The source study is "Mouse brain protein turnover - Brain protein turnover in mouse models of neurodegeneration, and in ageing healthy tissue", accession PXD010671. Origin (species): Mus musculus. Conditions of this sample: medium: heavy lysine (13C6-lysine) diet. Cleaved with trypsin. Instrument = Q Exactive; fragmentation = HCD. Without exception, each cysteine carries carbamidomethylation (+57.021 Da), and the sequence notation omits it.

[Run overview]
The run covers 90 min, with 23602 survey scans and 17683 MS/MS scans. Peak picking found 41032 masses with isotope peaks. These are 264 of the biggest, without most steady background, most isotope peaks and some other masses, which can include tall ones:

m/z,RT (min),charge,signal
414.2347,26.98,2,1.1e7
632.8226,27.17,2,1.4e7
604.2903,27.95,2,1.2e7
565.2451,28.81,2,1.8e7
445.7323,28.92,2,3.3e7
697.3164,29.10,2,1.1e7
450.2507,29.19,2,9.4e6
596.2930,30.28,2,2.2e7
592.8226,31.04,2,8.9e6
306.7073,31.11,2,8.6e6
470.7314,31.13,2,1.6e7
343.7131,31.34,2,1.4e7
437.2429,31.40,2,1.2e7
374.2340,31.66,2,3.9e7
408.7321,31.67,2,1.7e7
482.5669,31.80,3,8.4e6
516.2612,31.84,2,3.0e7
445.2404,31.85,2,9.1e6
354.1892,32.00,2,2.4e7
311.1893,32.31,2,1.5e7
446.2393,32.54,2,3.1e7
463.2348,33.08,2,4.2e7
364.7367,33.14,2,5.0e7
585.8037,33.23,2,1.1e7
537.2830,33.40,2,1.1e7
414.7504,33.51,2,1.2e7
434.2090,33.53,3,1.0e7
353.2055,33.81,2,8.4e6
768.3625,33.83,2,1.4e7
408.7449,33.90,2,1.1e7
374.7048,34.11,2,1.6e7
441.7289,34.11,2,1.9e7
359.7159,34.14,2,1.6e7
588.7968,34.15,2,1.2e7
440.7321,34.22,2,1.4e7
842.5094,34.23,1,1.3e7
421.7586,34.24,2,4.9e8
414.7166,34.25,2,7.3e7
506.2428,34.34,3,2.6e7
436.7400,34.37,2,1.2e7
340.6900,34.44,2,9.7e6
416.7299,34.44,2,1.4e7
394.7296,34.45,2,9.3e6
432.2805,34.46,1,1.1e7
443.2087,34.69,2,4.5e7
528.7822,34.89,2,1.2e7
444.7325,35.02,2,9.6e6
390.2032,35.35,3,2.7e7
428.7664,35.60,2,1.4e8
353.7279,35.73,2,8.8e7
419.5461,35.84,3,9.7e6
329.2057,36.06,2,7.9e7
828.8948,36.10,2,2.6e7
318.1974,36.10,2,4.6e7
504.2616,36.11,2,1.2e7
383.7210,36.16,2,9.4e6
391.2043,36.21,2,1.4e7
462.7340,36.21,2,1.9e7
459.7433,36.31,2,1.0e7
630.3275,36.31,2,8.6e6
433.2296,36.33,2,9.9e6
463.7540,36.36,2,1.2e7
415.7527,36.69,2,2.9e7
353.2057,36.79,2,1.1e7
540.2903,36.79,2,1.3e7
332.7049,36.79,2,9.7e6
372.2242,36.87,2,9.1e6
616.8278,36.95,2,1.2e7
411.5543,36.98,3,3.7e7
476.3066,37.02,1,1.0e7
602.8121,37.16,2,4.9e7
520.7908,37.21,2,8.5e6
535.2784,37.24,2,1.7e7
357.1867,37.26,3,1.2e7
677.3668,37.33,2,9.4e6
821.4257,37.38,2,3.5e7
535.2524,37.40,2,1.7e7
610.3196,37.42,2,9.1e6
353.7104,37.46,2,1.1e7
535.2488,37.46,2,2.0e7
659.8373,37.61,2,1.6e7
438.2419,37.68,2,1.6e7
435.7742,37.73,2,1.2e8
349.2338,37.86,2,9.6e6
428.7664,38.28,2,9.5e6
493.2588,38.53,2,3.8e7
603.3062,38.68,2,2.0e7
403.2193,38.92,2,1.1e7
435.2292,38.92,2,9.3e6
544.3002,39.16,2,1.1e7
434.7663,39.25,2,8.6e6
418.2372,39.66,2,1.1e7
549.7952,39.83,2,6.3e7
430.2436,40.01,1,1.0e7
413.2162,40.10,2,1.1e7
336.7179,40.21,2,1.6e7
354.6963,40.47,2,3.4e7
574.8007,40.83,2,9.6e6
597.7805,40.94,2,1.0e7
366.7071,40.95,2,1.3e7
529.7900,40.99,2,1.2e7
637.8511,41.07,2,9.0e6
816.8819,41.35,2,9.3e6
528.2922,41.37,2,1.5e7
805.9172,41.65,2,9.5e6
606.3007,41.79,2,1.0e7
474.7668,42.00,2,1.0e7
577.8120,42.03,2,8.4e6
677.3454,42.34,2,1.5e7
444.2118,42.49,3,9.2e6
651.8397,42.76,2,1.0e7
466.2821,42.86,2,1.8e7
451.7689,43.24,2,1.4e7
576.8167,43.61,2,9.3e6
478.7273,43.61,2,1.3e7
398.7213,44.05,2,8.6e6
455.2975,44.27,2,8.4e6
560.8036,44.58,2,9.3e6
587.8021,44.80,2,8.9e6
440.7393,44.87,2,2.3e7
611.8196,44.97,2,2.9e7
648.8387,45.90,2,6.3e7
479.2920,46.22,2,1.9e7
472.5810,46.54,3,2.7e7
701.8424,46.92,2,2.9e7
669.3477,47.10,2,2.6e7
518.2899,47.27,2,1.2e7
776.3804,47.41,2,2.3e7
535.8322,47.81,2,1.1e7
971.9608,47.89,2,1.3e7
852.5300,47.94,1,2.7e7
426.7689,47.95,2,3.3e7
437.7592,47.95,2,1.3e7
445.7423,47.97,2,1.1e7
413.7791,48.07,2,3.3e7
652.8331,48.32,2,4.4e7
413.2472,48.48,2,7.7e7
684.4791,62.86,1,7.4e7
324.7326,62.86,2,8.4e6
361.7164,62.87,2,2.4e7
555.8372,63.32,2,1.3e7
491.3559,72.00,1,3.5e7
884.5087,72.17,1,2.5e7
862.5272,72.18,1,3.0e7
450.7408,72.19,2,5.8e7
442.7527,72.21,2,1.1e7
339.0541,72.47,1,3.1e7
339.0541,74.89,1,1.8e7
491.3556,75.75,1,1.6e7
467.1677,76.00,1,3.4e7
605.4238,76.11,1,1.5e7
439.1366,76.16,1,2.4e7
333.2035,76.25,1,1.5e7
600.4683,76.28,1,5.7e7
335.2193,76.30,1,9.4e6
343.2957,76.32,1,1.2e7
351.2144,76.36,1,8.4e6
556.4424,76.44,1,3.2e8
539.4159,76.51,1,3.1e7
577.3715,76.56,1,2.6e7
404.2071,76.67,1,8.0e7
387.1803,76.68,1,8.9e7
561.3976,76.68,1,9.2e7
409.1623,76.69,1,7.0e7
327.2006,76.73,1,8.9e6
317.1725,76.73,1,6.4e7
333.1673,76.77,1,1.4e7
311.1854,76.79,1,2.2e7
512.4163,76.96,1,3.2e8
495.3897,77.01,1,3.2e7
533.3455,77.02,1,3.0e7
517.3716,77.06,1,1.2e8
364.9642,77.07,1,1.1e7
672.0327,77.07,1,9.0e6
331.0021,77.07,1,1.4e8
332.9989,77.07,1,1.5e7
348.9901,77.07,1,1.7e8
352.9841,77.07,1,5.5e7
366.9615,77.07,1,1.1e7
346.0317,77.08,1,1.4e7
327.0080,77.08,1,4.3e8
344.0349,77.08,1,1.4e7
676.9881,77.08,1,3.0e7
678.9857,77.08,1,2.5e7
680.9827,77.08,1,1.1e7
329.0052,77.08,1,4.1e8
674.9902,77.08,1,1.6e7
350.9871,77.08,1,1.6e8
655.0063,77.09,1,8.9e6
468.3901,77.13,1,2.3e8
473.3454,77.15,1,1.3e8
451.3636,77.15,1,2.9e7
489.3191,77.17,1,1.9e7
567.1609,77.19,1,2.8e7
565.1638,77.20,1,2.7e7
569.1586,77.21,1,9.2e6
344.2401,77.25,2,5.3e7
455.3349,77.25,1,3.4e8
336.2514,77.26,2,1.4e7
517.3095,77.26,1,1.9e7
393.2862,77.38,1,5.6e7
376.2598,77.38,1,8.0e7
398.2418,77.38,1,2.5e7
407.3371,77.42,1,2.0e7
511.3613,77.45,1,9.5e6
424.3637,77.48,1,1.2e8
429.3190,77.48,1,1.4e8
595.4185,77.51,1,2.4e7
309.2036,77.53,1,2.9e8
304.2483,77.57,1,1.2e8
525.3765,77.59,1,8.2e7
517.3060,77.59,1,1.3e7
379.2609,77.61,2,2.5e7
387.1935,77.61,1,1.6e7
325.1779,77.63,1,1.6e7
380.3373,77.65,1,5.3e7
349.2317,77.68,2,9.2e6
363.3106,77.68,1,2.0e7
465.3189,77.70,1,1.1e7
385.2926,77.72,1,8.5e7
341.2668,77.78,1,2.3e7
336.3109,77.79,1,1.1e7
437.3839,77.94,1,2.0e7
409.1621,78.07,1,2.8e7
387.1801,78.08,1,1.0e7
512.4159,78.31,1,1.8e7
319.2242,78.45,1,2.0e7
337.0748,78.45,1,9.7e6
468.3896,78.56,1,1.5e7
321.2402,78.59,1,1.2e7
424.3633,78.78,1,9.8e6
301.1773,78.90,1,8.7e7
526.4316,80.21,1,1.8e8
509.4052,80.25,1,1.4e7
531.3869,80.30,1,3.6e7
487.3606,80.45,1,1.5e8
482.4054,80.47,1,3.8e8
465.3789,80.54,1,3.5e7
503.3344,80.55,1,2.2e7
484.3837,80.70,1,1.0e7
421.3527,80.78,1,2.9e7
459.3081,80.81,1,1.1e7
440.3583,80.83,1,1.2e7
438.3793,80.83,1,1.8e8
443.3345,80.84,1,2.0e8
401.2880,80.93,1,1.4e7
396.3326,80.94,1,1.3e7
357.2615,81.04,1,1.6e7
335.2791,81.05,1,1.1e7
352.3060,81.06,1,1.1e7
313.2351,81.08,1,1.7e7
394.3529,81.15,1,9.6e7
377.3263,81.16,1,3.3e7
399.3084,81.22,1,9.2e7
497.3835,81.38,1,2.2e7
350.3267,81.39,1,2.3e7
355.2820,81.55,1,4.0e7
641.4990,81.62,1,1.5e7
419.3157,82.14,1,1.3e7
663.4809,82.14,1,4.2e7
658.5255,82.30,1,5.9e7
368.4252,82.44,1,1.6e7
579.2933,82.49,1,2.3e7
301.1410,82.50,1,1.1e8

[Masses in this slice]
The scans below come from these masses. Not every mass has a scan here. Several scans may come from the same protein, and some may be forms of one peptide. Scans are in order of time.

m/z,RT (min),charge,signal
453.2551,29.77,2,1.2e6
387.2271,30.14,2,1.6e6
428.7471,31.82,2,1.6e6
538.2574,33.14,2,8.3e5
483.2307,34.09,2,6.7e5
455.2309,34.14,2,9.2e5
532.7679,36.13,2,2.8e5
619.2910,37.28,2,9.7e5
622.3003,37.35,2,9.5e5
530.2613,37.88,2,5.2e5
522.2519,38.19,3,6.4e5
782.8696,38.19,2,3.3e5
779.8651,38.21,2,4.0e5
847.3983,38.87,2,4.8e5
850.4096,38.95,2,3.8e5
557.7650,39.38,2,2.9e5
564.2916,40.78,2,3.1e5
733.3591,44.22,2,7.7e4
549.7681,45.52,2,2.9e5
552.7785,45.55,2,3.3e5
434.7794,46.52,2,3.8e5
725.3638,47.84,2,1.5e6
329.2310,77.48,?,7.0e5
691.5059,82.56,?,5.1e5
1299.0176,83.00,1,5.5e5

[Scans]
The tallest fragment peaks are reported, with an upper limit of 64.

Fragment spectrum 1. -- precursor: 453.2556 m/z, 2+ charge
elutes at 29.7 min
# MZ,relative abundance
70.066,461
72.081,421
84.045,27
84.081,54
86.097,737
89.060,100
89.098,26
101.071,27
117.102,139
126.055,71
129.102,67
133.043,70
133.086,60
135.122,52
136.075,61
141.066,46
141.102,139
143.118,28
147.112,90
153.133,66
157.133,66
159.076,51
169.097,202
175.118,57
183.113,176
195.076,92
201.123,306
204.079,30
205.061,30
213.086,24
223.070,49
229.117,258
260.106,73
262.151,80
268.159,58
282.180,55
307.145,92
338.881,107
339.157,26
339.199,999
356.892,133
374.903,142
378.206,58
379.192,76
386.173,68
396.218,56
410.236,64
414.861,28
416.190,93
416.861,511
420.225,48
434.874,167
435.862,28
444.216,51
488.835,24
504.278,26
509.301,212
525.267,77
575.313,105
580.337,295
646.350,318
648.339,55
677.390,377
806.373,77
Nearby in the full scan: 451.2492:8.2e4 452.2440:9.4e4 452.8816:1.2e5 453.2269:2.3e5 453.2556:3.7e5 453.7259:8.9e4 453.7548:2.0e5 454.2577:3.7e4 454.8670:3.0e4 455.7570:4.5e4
Match: LDPALQDK[Label:13C(6)], 99%
Source protein: Golgi apparatus protein 1 (Glg1, Q61543)
Annotation:
- imm P, 70.066
- imm Q-NH3, 84.045
- imm L/I, 86.097
- imm Q, 101.071
- y1-H2O, 135.122
- int(PA-CO), 141.102
- y1, 153.133
- int(PA), 169.097
- a2, 201.123
- int(DP), 213.086
- b2, 229.117
- y2, 268.159
- int(PAL), 282.180
- y6 2+, 339.199
- y3-H2O, 378.206
- b4-H2O, 379.192
- y3, 396.218
- int(PALQ), 410.236
- y4, 509.301
- int(PALQD), 525.267
- y5, 580.337
- y6, 677.390

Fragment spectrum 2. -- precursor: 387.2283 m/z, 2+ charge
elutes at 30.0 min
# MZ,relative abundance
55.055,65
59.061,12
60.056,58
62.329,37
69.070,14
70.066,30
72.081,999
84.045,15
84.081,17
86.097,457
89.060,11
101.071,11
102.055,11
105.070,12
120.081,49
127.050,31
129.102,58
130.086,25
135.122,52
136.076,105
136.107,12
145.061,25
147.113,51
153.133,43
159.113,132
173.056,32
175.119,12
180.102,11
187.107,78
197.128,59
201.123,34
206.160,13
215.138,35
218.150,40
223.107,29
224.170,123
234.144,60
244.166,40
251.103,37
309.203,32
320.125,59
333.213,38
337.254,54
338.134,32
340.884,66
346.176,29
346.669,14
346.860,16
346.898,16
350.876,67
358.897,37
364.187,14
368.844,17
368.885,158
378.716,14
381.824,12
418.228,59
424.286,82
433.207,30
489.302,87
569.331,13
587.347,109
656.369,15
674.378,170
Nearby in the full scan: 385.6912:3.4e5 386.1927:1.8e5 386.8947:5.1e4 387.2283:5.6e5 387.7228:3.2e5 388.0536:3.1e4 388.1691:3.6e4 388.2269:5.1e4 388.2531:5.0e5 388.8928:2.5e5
Match: VSYSLAK[Label:13C(6)], 99%
Source protein: Golgi apparatus protein 1 (Glg1, Q61543)
Annotation:
- imm V, 72.081
- imm L/I, 86.097
- y1-H2O, 135.122
- imm Y, 136.076
- y1-NH3, 136.107
- y1, 153.133
- a2, 159.113
- b2, 187.107
- int(SL), 201.123
- y2-H2O, 206.160
- int(SY-CO), 223.107
- y2, 224.170
- int(SY), 251.103
- int(SYS-H2O), 320.125
- y3, 337.254
- int(SYS), 338.134
- int(YSL-H2O), 346.176
- int(YSL), 364.187
- precursor-NH3 2+, 378.716
- y4, 424.286
- y5-H2O, 569.331
- y5, 587.347
- y6-H2O, 656.369
- y6, 674.378

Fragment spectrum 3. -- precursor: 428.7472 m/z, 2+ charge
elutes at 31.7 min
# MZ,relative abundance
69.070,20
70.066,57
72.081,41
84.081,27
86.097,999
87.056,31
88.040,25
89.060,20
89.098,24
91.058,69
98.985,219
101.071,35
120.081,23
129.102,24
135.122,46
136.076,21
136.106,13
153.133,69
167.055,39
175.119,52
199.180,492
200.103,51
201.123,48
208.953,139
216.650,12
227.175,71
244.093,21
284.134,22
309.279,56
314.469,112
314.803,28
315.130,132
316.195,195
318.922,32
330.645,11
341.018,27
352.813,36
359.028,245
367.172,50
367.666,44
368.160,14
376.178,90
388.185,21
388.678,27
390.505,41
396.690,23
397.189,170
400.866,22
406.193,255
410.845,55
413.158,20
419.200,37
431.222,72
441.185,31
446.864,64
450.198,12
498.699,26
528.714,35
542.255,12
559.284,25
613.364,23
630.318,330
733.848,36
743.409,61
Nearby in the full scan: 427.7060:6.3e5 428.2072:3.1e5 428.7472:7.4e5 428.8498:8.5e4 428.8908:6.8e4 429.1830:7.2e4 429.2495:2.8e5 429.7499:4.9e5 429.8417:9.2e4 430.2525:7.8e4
Match: LIAQDYK[Label:13C(6)], 99%
Source protein: Golgi apparatus protein 1 (Glg1, Q61543) (or a close relative)
Annotation:
- imm L/I, 86.097
- imm D, 88.040
- imm Q, 101.071
- y1-H2O, 135.122
- imm Y, 136.076
- y1-NH3, 136.106
- y1, 153.133
- a2, 199.180
- int(AQ), 200.103
- b2, 227.175
- int(QD), 244.093
- int(AQD), 315.130
- y2, 316.195
- y3, 431.222
- y4-NH3, 542.255
- y4, 559.284
- y5, 630.318

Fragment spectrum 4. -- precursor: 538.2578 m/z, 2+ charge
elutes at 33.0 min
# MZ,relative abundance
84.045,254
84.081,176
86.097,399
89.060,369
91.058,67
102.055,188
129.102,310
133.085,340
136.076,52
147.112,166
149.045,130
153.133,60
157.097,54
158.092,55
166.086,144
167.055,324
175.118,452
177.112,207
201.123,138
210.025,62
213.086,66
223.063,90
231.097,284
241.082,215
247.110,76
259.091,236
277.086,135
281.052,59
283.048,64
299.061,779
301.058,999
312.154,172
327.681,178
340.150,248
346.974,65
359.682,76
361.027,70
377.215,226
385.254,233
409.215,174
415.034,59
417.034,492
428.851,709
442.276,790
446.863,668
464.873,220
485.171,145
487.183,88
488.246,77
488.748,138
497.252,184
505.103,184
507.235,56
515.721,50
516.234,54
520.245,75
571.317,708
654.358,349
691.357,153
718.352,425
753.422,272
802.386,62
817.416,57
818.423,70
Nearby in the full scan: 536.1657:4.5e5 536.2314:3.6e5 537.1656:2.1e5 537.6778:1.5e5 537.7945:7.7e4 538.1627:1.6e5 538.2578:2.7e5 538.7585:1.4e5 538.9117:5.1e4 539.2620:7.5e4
Match: EEVM[Oxidation]EGPLR, 99%
Source protein: Intercellular adhesion molecule 5 (Icam5, Q60625)
Annotation:
- imm E-H2O, 84.045
- imm L/I, 86.097
- a1, 102.055
- y1-NH3, 158.092
- y1, 175.118
- a2, 231.097
- b2-H2O, 241.082
- b2, 259.091
- y6-CH4SO 2+, 327.681
- b3-H2O, 340.150
- y6 2+, 359.682
- y7-CH4SO 2+, 377.215
- y3, 385.254
- y7 2+, 409.215
- y4, 442.276
- b4-H2O, 487.183
- y5, 571.317
- y6-CH4SO, 654.358
- y6, 718.352
- y7-CH4SO, 753.422
- y7, 817.416

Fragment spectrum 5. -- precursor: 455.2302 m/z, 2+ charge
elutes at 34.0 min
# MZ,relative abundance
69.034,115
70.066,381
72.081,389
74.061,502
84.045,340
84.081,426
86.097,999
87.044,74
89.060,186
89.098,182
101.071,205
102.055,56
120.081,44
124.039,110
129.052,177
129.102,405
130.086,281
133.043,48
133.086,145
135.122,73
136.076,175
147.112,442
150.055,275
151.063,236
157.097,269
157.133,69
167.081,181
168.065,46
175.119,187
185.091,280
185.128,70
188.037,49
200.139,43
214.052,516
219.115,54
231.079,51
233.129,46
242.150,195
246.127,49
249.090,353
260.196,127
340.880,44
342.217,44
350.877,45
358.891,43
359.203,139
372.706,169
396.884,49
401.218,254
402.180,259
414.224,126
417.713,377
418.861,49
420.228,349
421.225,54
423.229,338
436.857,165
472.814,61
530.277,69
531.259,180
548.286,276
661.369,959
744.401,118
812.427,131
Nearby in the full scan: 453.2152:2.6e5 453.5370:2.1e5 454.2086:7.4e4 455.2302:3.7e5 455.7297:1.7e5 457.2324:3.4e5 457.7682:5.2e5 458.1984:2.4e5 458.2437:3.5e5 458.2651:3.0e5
Match: TM[Oxidation]LQCLK, 99%
Source protein: Golgi apparatus protein 1 (Glg1, Q61543)
Annotation:
- a1, 74.061
- imm Q-NH3, 84.045
- imm K-NH3, 84.081
- imm L/I, 86.097
- imm Q, 101.071
- y1-H2O, 129.102
- y1-NH3, 130.086
- imm C(cam), 133.043
- y1, 147.112
- b2-CH4SO, 185.091
- b2-H2O, 231.079
- b2, 249.090
- y2, 260.196
- int(LQC), 402.180
- y3, 420.228
- precursor-CH4SO 2+, 423.229
- y4-H2O, 530.277
- y4-NH3, 531.259
- y4, 548.286
- y5, 661.369
- y6-CH4SO, 744.401

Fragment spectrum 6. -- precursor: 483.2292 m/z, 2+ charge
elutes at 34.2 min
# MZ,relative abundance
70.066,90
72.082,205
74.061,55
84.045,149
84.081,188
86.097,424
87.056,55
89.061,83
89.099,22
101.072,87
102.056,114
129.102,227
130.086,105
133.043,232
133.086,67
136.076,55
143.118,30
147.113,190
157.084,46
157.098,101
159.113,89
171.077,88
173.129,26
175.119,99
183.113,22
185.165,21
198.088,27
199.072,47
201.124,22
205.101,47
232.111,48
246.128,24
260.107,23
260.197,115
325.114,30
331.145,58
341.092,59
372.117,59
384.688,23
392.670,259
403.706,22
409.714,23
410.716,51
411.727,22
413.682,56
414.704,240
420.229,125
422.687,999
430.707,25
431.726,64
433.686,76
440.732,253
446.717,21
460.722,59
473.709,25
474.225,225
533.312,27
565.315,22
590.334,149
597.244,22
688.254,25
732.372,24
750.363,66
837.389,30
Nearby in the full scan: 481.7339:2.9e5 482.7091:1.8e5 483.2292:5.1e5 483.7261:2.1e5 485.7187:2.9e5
Match: QSCGLCLK, 99%
Source protein: Plexin-A1 (Plxna1, P70206)
Annotation:
- imm Q-NH3, 84.045
- imm K-NH3, 84.081
- imm L/I, 86.097
- a1, 101.072
- y1-H2O, 129.102
- y1-NH3, 130.086
- imm C(cam), 133.043
- y1, 147.113
- b2-H2O, 198.088
- b2-NH3, 199.072
- y2, 260.197
- int(CGL), 331.145
- y3, 420.229
- precursor-H2O 2+, 474.225
- y4, 533.312
- y5, 590.334
- b6-H2O, 688.254
- y6, 750.363
- y7, 837.389

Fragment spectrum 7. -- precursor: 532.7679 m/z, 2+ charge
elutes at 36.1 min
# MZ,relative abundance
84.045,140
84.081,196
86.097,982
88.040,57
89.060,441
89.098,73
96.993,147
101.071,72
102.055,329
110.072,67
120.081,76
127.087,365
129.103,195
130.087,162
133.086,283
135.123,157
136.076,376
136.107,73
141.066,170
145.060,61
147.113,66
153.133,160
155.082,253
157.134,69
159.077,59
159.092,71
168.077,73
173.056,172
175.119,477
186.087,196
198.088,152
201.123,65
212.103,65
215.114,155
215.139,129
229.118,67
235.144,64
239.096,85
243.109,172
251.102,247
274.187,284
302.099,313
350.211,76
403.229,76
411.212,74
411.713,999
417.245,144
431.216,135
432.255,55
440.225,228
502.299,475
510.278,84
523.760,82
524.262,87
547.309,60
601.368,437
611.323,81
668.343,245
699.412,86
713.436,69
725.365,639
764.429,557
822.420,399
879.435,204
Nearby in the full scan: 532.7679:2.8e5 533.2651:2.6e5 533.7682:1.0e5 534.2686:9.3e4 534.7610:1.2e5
Match: GGAGPGGTGGGWK[Label:13C(6)], 99%
Source protein: Golgi apparatus protein 1 (Glg1, Q61543)
Annotation:
- y1-H2O, 135.123
- y1-NH3, 136.107
- y1, 153.133
- imm W, 159.092
- b3-H2O, 168.077
- b3, 186.087
- int(GPG), 212.103
- a4, 215.114
- b4, 243.109
- y9 2+, 411.713
- y10-H2O 2+, 431.216
- y10 2+, 440.225
- y5, 510.278
- precursor-H2O 2+, 523.760
- precursor-H2O 2+ isotope, 524.262
- y6, 611.323
- y7, 668.343
- y8, 725.365
- y9, 822.420
- y10, 879.435

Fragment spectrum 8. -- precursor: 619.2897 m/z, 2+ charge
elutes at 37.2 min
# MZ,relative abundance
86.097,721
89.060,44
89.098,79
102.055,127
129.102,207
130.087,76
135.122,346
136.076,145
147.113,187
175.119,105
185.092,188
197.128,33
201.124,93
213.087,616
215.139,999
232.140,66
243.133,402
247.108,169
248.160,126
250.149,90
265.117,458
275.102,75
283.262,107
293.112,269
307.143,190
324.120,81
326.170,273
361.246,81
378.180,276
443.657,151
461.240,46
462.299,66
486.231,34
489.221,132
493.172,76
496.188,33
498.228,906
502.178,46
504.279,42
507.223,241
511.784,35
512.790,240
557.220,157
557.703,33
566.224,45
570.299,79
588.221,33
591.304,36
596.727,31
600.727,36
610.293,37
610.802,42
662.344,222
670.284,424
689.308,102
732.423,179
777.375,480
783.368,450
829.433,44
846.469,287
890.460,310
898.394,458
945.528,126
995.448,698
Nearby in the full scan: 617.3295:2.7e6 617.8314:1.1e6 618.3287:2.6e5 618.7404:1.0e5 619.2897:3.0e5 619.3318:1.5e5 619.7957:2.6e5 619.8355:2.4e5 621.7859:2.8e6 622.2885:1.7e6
Match: LEPDLYEACK, 99%
Source protein: Golgi apparatus protein 1 (Glg1, Q61543)
Annotation:
- imm L/I, 86.097
- imm E, 102.055
- y1-H2O, 129.102
- y1-NH3, 130.087
- imm Y, 136.076
- y1, 147.113
- int(PD-CO), 185.092
- int(PD), 213.087
- a2, 215.139
- b2, 243.133
- int(YE-CO), 265.117
- int(YE-H2O), 275.102
- int(YE), 293.112
- y2, 307.143
- int(PDL), 326.170
- y3, 378.180
- y8 2+, 498.228
- y4, 507.223
- y5, 670.284
- int(PDLYEA), 689.308
- y6, 783.368
- y7, 898.394
- y8, 995.448

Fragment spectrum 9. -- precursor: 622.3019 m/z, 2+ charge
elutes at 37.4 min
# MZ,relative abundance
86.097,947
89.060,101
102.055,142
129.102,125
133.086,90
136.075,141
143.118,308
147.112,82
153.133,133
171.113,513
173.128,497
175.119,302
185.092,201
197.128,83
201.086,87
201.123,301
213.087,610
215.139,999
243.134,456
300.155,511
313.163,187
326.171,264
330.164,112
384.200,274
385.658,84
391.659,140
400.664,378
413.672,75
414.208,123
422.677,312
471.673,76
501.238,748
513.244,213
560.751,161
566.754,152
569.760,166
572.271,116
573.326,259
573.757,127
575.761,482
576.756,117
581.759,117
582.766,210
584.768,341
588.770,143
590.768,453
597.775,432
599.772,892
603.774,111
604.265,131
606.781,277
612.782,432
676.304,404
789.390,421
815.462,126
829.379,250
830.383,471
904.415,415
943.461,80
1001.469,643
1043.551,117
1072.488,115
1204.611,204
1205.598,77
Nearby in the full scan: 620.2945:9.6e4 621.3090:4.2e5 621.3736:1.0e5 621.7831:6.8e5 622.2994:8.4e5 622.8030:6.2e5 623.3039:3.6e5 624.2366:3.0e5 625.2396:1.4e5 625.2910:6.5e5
Compared with scan 8, this peptide measures about 6.02 Da heavier. Shared peaks include scan 8's b2. Moved by the same mass: scan 8's y1 to 153.133, y2 to 313.163, y3 to 384.200, y4 to 513.244, y5 to 676.304.
Match: LEPDLYEACK[Label:13C(6)], 99%
Source protein: Golgi apparatus protein 1 (Glg1, Q61543)
Annotation:
- imm L/I, 86.097
- imm E, 102.055
- imm Y, 136.075
- y1, 153.133
- a2, 215.139
- b2, 243.134
- y2, 313.163
- int(PDL), 326.171
- y3, 384.200
- y8 2+, 501.238
- y4, 513.244
- y5, 676.304
- y6, 789.390
- y7, 904.415
- y8, 1001.469

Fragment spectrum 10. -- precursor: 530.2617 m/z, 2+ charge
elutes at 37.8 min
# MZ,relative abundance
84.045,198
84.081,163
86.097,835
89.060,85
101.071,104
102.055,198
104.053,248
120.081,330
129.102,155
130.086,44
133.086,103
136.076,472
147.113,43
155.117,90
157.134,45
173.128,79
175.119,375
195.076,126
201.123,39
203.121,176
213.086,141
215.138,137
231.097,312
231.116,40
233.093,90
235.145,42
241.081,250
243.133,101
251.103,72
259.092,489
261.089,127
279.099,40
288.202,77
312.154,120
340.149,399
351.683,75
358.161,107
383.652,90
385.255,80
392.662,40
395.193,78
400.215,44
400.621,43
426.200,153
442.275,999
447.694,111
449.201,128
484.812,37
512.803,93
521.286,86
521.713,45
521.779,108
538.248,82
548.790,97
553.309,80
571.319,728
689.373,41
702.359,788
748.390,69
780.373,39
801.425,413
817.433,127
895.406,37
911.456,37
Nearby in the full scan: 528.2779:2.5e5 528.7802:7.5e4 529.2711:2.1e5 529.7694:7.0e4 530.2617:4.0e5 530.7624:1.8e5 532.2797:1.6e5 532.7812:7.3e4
Relative to scan 4, the neutral mass is about 15.99 Da lighter. Recurring here: that scan's b2, y1, y3, y4 and y5. Moved by the same mass, divided by the ion's charge: that scan's y6 to 702.359, y6 2+ to 351.683, y7 to 801.425.
Match: EEVMEGPLR, 99%
Source protein: Intercellular adhesion molecule 5 (Icam5, Q60625)
Annotation:
- imm E-H2O, 84.045
- imm L/I, 86.097
- a1, 102.055
- imm M, 104.053
- y1, 175.119
- int(VM-CO), 203.121
- a2, 231.097
- int(VM), 231.116
- int(ME-CO), 233.093
- b2-H2O, 241.081
- b2, 259.092
- int(ME), 261.089
- y2, 288.202
- b3-H2O, 340.149
- y6 2+, 351.683
- b3, 358.161
- y3, 385.255
- y4, 442.275
- y5-H2O, 553.309
- y5, 571.319
- y6, 702.359
- y7, 801.425

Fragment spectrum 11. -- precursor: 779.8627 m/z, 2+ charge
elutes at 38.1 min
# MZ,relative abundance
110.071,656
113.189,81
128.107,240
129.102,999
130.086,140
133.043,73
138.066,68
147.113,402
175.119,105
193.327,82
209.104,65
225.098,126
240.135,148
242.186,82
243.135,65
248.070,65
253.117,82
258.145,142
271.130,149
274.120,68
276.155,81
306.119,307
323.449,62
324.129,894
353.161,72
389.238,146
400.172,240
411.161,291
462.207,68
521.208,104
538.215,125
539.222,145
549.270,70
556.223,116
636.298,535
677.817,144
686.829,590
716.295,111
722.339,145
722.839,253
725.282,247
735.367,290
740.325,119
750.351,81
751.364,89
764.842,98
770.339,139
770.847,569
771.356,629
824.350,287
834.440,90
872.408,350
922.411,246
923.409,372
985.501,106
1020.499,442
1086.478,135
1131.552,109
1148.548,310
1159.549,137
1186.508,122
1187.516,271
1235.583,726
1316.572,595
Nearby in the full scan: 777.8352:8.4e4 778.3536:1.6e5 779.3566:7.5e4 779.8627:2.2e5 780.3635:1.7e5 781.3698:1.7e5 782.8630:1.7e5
Match: DAHSQGEVVSCLEK, 99%
Source protein: Golgi apparatus protein 1 (Glg1, Q61543)
Annotation:
- imm H, 110.071
- y1-H2O, 129.102
- y1-NH3, 130.086
- imm C(cam), 133.043
- y1, 147.113
- int(AH), 209.104
- int(HS), 225.098
- int(LE), 243.135
- int(SC), 248.070
- y2-H2O, 258.145
- int(CL), 274.120
- y2, 276.155
- b3-H2O, 306.119
- b3, 324.129
- y3, 389.238
- b4, 411.161
- b9 2+, 462.207
- b5-H2O, 521.208
- b5, 539.222
- y4, 549.270
- y5, 636.298
- y12-H2O 2+, 677.817
- y12 2+, 686.829
- y13 2+, 722.339
- y13 2+ isotope, 722.839
- b7, 725.282
- y6, 735.367
- precursor-H2O 2+, 770.847
- precursor-NH3 2+, 771.356
- b8, 824.350
- y7, 834.440
- b9, 923.409
- y9, 1020.499
- y10, 1148.548
- y11, 1235.583

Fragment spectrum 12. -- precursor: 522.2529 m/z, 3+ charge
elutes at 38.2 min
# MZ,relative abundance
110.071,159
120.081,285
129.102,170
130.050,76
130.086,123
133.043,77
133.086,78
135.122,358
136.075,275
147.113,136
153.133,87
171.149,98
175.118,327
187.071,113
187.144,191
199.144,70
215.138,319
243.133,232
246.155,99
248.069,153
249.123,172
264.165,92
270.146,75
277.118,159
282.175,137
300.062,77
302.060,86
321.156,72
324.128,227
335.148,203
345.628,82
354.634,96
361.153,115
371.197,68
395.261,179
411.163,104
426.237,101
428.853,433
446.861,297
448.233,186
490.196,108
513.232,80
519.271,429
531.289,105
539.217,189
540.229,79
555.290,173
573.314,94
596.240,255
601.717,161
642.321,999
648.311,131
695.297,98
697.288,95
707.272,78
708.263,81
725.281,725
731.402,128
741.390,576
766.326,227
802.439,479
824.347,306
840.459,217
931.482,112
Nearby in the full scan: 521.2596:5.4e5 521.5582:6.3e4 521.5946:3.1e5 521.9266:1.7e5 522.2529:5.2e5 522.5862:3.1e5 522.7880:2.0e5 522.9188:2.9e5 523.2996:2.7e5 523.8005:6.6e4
Compared with scan 11, the neutral mass is about 6.03 Da heavier. The peaks in common include that scan's b3, b4, b5, b7 and b8. Moved by the same mass: that scan's y1 to 153.133, y2 to 282.175, y3 to 395.261, y4 to 555.290, y5 to 642.321.
Match: DAHSQGEVVSCLEK[Label:13C(6)], 99%
Source protein: Golgi apparatus protein 1 (Glg1, Q61543)
Annotation:
- imm H, 110.071
- imm C(cam), 133.043
- y1-H2O, 135.122
- y1, 153.133
- b2, 187.071
- y2-H2O, 264.165
- y2, 282.175
- b3, 324.128
- b7-NH3 2+, 354.634
- int(SCL), 361.153
- y6 2+, 371.197
- y3, 395.261
- b4, 411.163
- int(SCLE), 490.196
- b5, 539.217
- y4, 555.290
- b6, 596.240
- y5, 642.321
- a7, 697.288
- b7-H2O, 707.272
- b7-NH3, 708.263
- b7, 725.281
- y6, 741.390
- b8, 824.347
- y7, 840.459

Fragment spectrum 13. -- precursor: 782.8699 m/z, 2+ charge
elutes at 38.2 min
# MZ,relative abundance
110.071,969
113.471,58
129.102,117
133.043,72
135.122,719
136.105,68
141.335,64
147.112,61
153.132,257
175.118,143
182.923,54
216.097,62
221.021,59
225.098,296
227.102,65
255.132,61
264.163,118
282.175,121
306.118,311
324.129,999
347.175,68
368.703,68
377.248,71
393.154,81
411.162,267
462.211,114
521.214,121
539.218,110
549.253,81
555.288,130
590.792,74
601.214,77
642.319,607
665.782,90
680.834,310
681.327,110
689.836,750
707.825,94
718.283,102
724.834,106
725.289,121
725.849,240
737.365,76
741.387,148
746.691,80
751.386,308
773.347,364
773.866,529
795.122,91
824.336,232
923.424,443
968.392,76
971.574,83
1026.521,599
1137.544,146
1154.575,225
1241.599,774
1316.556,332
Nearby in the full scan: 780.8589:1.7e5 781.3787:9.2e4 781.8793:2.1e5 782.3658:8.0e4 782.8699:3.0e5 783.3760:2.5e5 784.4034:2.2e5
The same neutral mass as scan 12, in a different charge state and at about the same time. The peaks in common include scan 12's b4, b5, b7, y1, y2, y4, y5 and y6.
Match: DAHSQGEVVSCLEK[Label:13C(6)], 99%
Source protein: Golgi apparatus protein 1 (Glg1, Q61543)
Annotation:
- imm H, 110.071
- imm C(cam), 133.043
- y1-H2O, 135.122
- y1-NH3, 136.105
- y1, 153.132
- int(SQ), 216.097
- int(HS), 225.098
- y2-H2O, 264.163
- y2, 282.175
- b3-H2O, 306.118
- b3, 324.129
- y3-H2O, 377.248
- b4-H2O, 393.154
- b4, 411.162
- b9 2+, 462.211
- b5-H2O, 521.214
- b5, 539.218
- y4, 555.288
- y5, 642.319
- y12-H2O 2+, 680.834
- y12-NH3 2+, 681.327
- y12 2+, 689.836
- b7, 725.289
- y6, 741.387
- precursor-H2O 2+, 773.866
- b9, 923.424
- y9, 1026.521
- y10-NH3, 1137.544
- y10, 1154.575
- y11, 1241.599

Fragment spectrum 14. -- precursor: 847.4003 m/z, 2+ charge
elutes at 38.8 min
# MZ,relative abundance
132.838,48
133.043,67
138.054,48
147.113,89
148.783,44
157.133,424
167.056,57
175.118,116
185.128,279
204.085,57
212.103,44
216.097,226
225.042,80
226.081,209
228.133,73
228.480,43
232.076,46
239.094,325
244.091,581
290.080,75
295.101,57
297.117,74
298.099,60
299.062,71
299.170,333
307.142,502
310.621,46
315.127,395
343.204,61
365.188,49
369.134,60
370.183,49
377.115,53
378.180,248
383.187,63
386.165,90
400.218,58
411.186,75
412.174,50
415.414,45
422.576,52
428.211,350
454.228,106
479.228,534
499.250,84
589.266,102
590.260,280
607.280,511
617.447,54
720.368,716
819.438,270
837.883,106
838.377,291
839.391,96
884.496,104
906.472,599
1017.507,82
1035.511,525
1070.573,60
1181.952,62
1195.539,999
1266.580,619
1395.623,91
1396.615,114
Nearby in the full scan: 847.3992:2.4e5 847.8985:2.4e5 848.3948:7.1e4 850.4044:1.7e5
Match: ALNEACESVIQTACK, 99%
Source protein: Golgi apparatus protein 1 (Glg1, Q61543)
Annotation:
- imm C(cam), 133.043
- y1, 147.113
- a2, 157.133
- b2, 185.128
- int(NE-CO), 216.097
- int(NE-H2O), 226.081
- int(LN), 228.133
- int(AC), 232.076
- int(NE), 244.091
- int(CE), 290.080
- int(NEA-H2O), 297.117
- b3, 299.170
- y2, 307.142
- int(NEA), 315.127
- y3, 378.180
- a4, 400.218
- b4-NH3, 411.186
- b4, 428.211
- y4, 479.228
- b5, 499.250
- y5-NH3, 590.260
- y5, 607.280
- y6, 720.368
- y7, 819.438
- y8, 906.472
- y9-H2O, 1017.507
- y9, 1035.511
- y10, 1195.539
- y11, 1266.580
- y12, 1395.623
- y12 isotope, 1396.615

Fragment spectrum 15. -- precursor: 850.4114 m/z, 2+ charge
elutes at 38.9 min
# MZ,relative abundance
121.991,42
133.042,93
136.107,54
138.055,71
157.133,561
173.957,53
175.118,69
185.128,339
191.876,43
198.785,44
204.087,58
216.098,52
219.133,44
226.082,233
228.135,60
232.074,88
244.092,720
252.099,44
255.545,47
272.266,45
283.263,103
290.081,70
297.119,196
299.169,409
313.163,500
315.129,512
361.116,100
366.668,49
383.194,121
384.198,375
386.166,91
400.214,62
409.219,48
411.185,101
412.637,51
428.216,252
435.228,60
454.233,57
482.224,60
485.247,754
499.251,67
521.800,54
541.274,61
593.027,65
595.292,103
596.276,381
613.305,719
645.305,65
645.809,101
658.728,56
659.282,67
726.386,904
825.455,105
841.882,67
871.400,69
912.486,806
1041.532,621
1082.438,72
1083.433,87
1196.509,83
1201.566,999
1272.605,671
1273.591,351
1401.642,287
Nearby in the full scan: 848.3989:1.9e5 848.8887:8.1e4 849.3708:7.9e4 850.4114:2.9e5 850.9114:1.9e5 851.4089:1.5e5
Against scan 14, the neutral mass is about 6.02 Da heavier. The peaks in common include that scan's b2, b3, b4 and b5. Moved by the same mass: that scan's y2 to 313.163, y3 to 384.198, y4 to 485.247, y5 to 613.305, y6 to 726.386.
Match: ALNEACESVIQTACK[Label:13C(6)], 99%
Source protein: Golgi apparatus protein 1 (Glg1, Q61543)
Annotation:
- imm C(cam), 133.042
- y1-NH3, 136.107
- a2, 157.133
- b2, 185.128
- int(NE-CO), 216.098
- int(NE-H2O), 226.082
- int(LN), 228.135
- int(AC), 232.074
- int(NE), 244.092
- int(CE), 290.081
- int(NEA-H2O), 297.119
- b3, 299.169
- y2, 313.163
- int(NEA), 315.129
- int(EAC), 361.116
- y3, 384.198
- b4-NH3, 411.185
- b4, 428.216
- b5-NH3, 482.224
- y4, 485.247
- b5, 499.251
- y5-H2O, 595.292
- y5-NH3, 596.276
- y5, 613.305
- b6, 659.282
- y6, 726.386
- y7, 825.455
- precursor-NH3 2+, 841.882
- y8, 912.486
- y9, 1041.532
- y10, 1201.566
- y11, 1272.605
- y12, 1401.642

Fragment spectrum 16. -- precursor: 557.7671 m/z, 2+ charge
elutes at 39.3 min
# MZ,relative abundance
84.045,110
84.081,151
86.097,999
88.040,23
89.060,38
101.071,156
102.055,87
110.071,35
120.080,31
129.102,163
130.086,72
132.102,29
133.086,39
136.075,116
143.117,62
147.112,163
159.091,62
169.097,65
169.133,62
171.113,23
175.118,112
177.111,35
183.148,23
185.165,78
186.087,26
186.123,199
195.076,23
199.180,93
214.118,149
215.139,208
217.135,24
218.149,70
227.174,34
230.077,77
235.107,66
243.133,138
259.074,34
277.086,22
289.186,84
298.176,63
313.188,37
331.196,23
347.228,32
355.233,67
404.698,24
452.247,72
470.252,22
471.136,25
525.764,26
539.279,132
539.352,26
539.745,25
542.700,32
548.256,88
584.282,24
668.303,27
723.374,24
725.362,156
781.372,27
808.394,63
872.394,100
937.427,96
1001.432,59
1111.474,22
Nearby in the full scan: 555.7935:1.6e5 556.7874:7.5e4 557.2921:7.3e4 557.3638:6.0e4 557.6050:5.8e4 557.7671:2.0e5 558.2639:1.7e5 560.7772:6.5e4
Match: IEM[Oxidation]WSYAAK, 99%
Source protein: Golgi apparatus protein 1 (Glg1, Q61543)
Annotation:
- imm E-H2O, 84.045
- imm K-NH3, 84.081
- imm L/I, 86.097
- imm E, 102.055
- y1-H2O, 129.102
- y1-NH3, 130.086
- imm Y, 136.075
- y1, 147.112
- imm W, 159.091
- a2, 215.139
- y2, 218.149
- int(YA), 235.107
- b2, 243.133
- int(EM[Oxidation]-H2O), 259.074
- int(EM[Oxidation]), 277.086
- y3, 289.186
- y4, 452.247
- precursor-CH4SO 2+, 525.764
- y5, 539.279
- y6, 725.362
- y7-CH4SO, 808.394
- y7, 872.394
- y8, 1001.432

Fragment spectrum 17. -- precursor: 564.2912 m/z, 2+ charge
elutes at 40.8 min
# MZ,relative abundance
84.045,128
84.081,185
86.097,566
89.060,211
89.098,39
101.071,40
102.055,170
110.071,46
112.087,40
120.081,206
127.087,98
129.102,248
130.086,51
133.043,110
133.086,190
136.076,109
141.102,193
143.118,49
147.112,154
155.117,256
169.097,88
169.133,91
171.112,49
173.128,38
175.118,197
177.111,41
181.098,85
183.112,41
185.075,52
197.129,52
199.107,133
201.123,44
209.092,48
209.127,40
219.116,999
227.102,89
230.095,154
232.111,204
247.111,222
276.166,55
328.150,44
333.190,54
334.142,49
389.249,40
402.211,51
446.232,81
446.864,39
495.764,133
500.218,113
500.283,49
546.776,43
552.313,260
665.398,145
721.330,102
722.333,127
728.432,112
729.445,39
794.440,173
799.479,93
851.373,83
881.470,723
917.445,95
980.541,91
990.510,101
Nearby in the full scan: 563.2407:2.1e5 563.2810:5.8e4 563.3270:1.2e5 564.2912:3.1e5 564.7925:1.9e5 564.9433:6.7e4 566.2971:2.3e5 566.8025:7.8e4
Match: M[Oxidation]VSEIYLTR, 99%
Source protein: Plexin-A1 (Plxna1, P70206) (or a close relative)
Annotation:
- imm E-H2O, 84.045
- imm L/I, 86.097
- imm E, 102.055
- imm R-NH3, 112.087
- imm Y, 136.076
- y1, 175.118
- b2-CH4SO, 183.112
- a2, 219.116
- b2, 247.111
- y2, 276.166
- b3, 334.142
- y3, 389.249
- y4, 552.313
- y5, 665.398
- y6, 794.440
- y7, 881.470
- y8, 980.541

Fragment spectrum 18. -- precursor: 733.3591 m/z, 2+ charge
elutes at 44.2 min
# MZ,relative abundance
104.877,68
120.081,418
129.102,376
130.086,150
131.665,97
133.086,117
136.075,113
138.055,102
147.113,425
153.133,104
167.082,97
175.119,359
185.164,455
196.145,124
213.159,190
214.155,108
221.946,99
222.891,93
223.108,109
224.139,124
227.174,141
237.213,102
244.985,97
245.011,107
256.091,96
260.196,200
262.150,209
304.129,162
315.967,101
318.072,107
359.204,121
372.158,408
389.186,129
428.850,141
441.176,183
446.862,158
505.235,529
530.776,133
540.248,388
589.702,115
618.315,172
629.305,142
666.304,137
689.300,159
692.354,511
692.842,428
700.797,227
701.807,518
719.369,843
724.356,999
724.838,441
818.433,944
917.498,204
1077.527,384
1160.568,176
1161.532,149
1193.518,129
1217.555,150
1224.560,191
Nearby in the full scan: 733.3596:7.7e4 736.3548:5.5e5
Match: QLM[Oxidation]CVVTLGGESR, 99%
Source protein: Intercellular adhesion molecule 5 (Icam5, Q60625)
Annotation:
- y1, 175.119
- a2, 214.155
- b2-H2O, 224.139
- y2, 262.150
- b3-NH3, 372.158
- b3, 389.186
- y5, 505.235
- y6, 618.315
- y7, 719.369
- precursor-H2O 2+, 724.356
- precursor-NH3 2+, 724.838
- y8, 818.433
- y9, 917.498
- y10, 1077.527
- y11-CH4SO, 1160.568
- y11, 1224.560

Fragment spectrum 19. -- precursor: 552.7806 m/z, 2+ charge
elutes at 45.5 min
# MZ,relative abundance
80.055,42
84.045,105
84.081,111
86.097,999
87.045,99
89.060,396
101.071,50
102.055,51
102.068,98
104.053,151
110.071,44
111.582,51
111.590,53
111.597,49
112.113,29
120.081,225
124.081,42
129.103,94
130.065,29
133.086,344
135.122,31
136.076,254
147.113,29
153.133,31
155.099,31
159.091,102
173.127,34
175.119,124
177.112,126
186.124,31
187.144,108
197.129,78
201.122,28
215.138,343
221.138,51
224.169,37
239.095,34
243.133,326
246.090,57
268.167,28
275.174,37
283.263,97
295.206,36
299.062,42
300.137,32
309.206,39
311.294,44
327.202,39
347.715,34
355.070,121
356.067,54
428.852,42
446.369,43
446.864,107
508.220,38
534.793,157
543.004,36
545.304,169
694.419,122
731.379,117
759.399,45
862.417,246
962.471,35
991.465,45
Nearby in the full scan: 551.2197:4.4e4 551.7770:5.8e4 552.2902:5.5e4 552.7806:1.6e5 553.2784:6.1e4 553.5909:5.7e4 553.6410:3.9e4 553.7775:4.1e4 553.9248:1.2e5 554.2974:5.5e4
Compared with scan 16, the neutral mass is about 9.97 Da lighter. The peaks in common include that scan's b2. Moved by the same mass: that scan's y7 to 862.417, y8 to 991.465.
Match: IEMWSYAAK[Label:13C(6)], 99%
Source protein: Golgi apparatus protein 1 (Glg1, Q61543)
Annotation:
- imm E-H2O, 84.045
- imm L/I, 86.097
- imm E, 102.055
- imm M, 104.053
- y1-H2O, 135.122
- imm Y, 136.076
- y1, 153.133
- imm W, 159.091
- a2, 215.138
- y2, 224.169
- b2, 243.133
- y3, 295.206
- int(WSYA), 508.220
- y5, 545.304
- y6, 731.379
- y7, 862.417
- y8, 991.465

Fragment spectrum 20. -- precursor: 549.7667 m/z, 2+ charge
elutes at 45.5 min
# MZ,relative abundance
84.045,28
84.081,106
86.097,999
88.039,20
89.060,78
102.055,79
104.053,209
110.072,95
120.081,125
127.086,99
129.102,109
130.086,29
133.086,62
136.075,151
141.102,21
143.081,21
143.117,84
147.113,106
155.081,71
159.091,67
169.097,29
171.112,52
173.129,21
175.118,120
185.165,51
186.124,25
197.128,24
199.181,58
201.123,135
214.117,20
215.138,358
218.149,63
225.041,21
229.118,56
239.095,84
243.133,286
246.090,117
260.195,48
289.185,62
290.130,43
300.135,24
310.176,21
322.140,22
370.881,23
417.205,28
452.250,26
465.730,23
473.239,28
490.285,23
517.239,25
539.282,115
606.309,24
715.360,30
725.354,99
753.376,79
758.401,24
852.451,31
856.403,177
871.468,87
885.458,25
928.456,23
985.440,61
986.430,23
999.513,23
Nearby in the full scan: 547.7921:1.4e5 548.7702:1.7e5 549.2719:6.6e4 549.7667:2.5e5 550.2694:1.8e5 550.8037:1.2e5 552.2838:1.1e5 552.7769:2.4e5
Compared with scan 19, this peptide measures about 6.03 Da lighter. The peaks in common include scan 19's b2. Shifted by that mass: that scan's y3 to 289.185, y5 to 539.282, y6 to 725.354, y7 to 856.403, y8 to 985.440.
Match: IEMWSYAAK, 99%
Source protein: Golgi apparatus protein 1 (Glg1, Q61543)
Annotation:
- imm E-H2O, 84.045
- imm K-NH3, 84.081
- imm L/I, 86.097
- imm E, 102.055
- imm M, 104.053
- y1-H2O, 129.102
- y1-NH3, 130.086
- imm Y, 136.075
- int(AA), 143.081
- y1, 147.113
- imm W, 159.091
- y2-NH3, 201.123
- a2, 215.138
- y2, 218.149
- b2, 243.133
- y3, 289.185
- int(SYA), 322.140
- y4, 452.250
- y5, 539.282
- y6, 725.354
- y7, 856.403
- y8, 985.440

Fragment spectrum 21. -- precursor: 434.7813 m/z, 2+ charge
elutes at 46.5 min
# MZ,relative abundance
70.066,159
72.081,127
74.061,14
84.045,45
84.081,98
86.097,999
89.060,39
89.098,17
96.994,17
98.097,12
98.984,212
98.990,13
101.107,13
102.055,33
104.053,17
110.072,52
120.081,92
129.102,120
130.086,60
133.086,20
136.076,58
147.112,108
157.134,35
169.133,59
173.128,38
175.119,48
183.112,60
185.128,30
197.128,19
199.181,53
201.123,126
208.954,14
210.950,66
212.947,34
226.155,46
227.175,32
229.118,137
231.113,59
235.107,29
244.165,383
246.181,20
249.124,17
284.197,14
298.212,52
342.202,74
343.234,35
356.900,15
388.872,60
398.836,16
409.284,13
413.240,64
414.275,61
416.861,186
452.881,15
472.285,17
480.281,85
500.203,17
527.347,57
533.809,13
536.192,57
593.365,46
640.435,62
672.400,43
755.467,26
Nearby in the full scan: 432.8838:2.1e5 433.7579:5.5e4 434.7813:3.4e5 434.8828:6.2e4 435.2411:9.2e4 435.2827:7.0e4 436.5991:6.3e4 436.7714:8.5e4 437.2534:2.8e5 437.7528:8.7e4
Match: LDLLAVPK, 99%
Source protein: Thyrotropin-releasing hormone-degrading ectoenzyme (Trhde, Q8K093)
Annotation:
- imm P, 70.066
- imm V, 72.081
- imm K-NH3, 84.081
- imm L/I, 86.097
- imm K, 101.107
- y1-H2O, 129.102
- y1-NH3, 130.086
- y1, 147.112
- int(LA-CO), 157.134
- int(VP-CO), 169.133
- int(LA), 185.128
- int(VP), 197.128
- int(LL-CO), 199.181
- a2, 201.123
- y2-H2O, 226.155
- int(LL), 227.175
- b2, 229.118
- y2, 244.165
- int(LAV), 284.197
- int(LLA), 298.212
- b3, 342.202
- y3, 343.234
- int(DLLA), 413.240
- y4, 414.275
- y5, 527.347
- y6, 640.435
- y7, 755.467

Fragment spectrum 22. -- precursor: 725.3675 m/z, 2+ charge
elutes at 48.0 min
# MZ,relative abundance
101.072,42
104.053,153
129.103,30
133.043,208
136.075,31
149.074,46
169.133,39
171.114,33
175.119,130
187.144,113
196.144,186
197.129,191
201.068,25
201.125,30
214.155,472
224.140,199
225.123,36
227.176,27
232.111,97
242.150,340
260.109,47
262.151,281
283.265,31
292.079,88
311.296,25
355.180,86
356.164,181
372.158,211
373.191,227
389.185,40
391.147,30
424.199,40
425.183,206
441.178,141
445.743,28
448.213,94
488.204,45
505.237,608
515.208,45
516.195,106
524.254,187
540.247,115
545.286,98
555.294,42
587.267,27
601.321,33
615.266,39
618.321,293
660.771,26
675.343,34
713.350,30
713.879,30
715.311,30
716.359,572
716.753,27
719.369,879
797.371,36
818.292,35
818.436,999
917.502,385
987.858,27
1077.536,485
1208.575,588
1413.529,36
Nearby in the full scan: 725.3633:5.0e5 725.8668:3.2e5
Compared with scan 18, the neutral mass is about 15.98 Da lighter. The peaks in common include that scan's y1, y2, y5, y6, y7, y8, y9 and y10. Moved by the same mass: that scan's y11 to 1208.575.
Match: QLMCVVTLGGESR, 99%
Source protein: Intercellular adhesion molecule 5 (Icam5, Q60625)
Annotation:
- a1, 101.072
- imm M, 104.053
- imm C(cam), 133.043
- int(LG), 171.114
- y1, 175.119
- int(VT), 201.125
- a2, 214.155
- b2-H2O, 224.140
- b2-NH3, 225.123
- int(CV-CO), 232.111
- b2, 242.150
- int(CV), 260.109
- y2, 262.151
- int(MC), 292.079
- b3-H2O, 355.180
- b3-NH3, 356.164
- b3, 373.191
- int(MCV), 391.147
- y4, 448.213
- y5, 505.237
- b4-H2O, 515.208
- b4-NH3, 516.195
- b5-NH3, 615.266
- y6, 618.321
- b6-H2O, 713.350
- precursor-H2O 2+, 716.359
- y7, 719.369
- y8, 818.436
- y9, 917.502
- y10, 1077.536
- y11, 1208.575

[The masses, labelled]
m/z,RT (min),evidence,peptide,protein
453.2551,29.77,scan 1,LDPALQDK[Label:13C(6)],Glg1
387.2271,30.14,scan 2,VSYSLAK[Label:13C(6)],Glg1
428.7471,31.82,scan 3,LIAQDYK[Label:13C(6)],Glg1 (or a close relative)
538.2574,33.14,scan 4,EEVM[Oxidation]EGPLR,Icam5
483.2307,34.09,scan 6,QSCGLCLK,Plxna1
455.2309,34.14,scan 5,TM[Oxidation]LQCLK,Glg1
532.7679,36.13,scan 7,GGAGPGGTGGGWK[Label:13C(6)],Glg1
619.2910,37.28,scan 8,LEPDLYEACK,Glg1
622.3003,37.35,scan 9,LEPDLYEACK[Label:13C(6)],Glg1
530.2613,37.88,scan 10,EEVMEGPLR,Icam5
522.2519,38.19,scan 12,DAHSQGEVVSCLEK[Label:13C(6)],Glg1
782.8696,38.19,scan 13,DAHSQGEVVSCLEK[Label:13C(6)],Glg1
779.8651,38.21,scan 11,DAHSQGEVVSCLEK,Glg1
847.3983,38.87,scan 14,ALNEACESVIQTACK,Glg1
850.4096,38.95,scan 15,ALNEACESVIQTACK[Label:13C(6)],Glg1
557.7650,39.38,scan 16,IEM[Oxidation]WSYAAK,Glg1
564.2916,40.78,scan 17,M[Oxidation]VSEIYLTR,Plxna1 (or a close relative)
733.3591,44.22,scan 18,QLM[Oxidation]CVVTLGGESR,Icam5
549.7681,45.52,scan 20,IEMWSYAAK,Glg1
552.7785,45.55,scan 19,IEMWSYAAK[Label:13C(6)],Glg1
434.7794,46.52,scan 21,LDLLAVPK,Trhde
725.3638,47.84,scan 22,QLMCVVTLGGESR,Icam5
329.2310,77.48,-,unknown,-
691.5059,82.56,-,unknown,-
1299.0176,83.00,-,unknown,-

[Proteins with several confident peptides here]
- Scans 1, 2, 3, 5, 7, 8, 9, 11, 12, 13, 14, 15, 16, 19 and 20: 9 peptides of Golgi apparatus protein 1 (Glg1, Q61543). These scans cover residues 95-107, 255-268, 357-370, 498-512, 627-634, 814-823, 895-901 and 1112-1120 of its 1175 residues. 1 of the peptides could also come from a close relative.
- Scans 4, 10, 18 and 22: 2 peptides of Intercellular adhesion molecule 5 (Icam5, Q60625). These scans cover residues 299-311 and 532-540 of its 917 residues.
- Scans 6 and 17: 2 peptides of Plexin-A1 (Plxna1, P70206). These scans cover residues 812-819 and 1672-1680 of its 1894 residues. 1 of the peptides could also come from a close relative.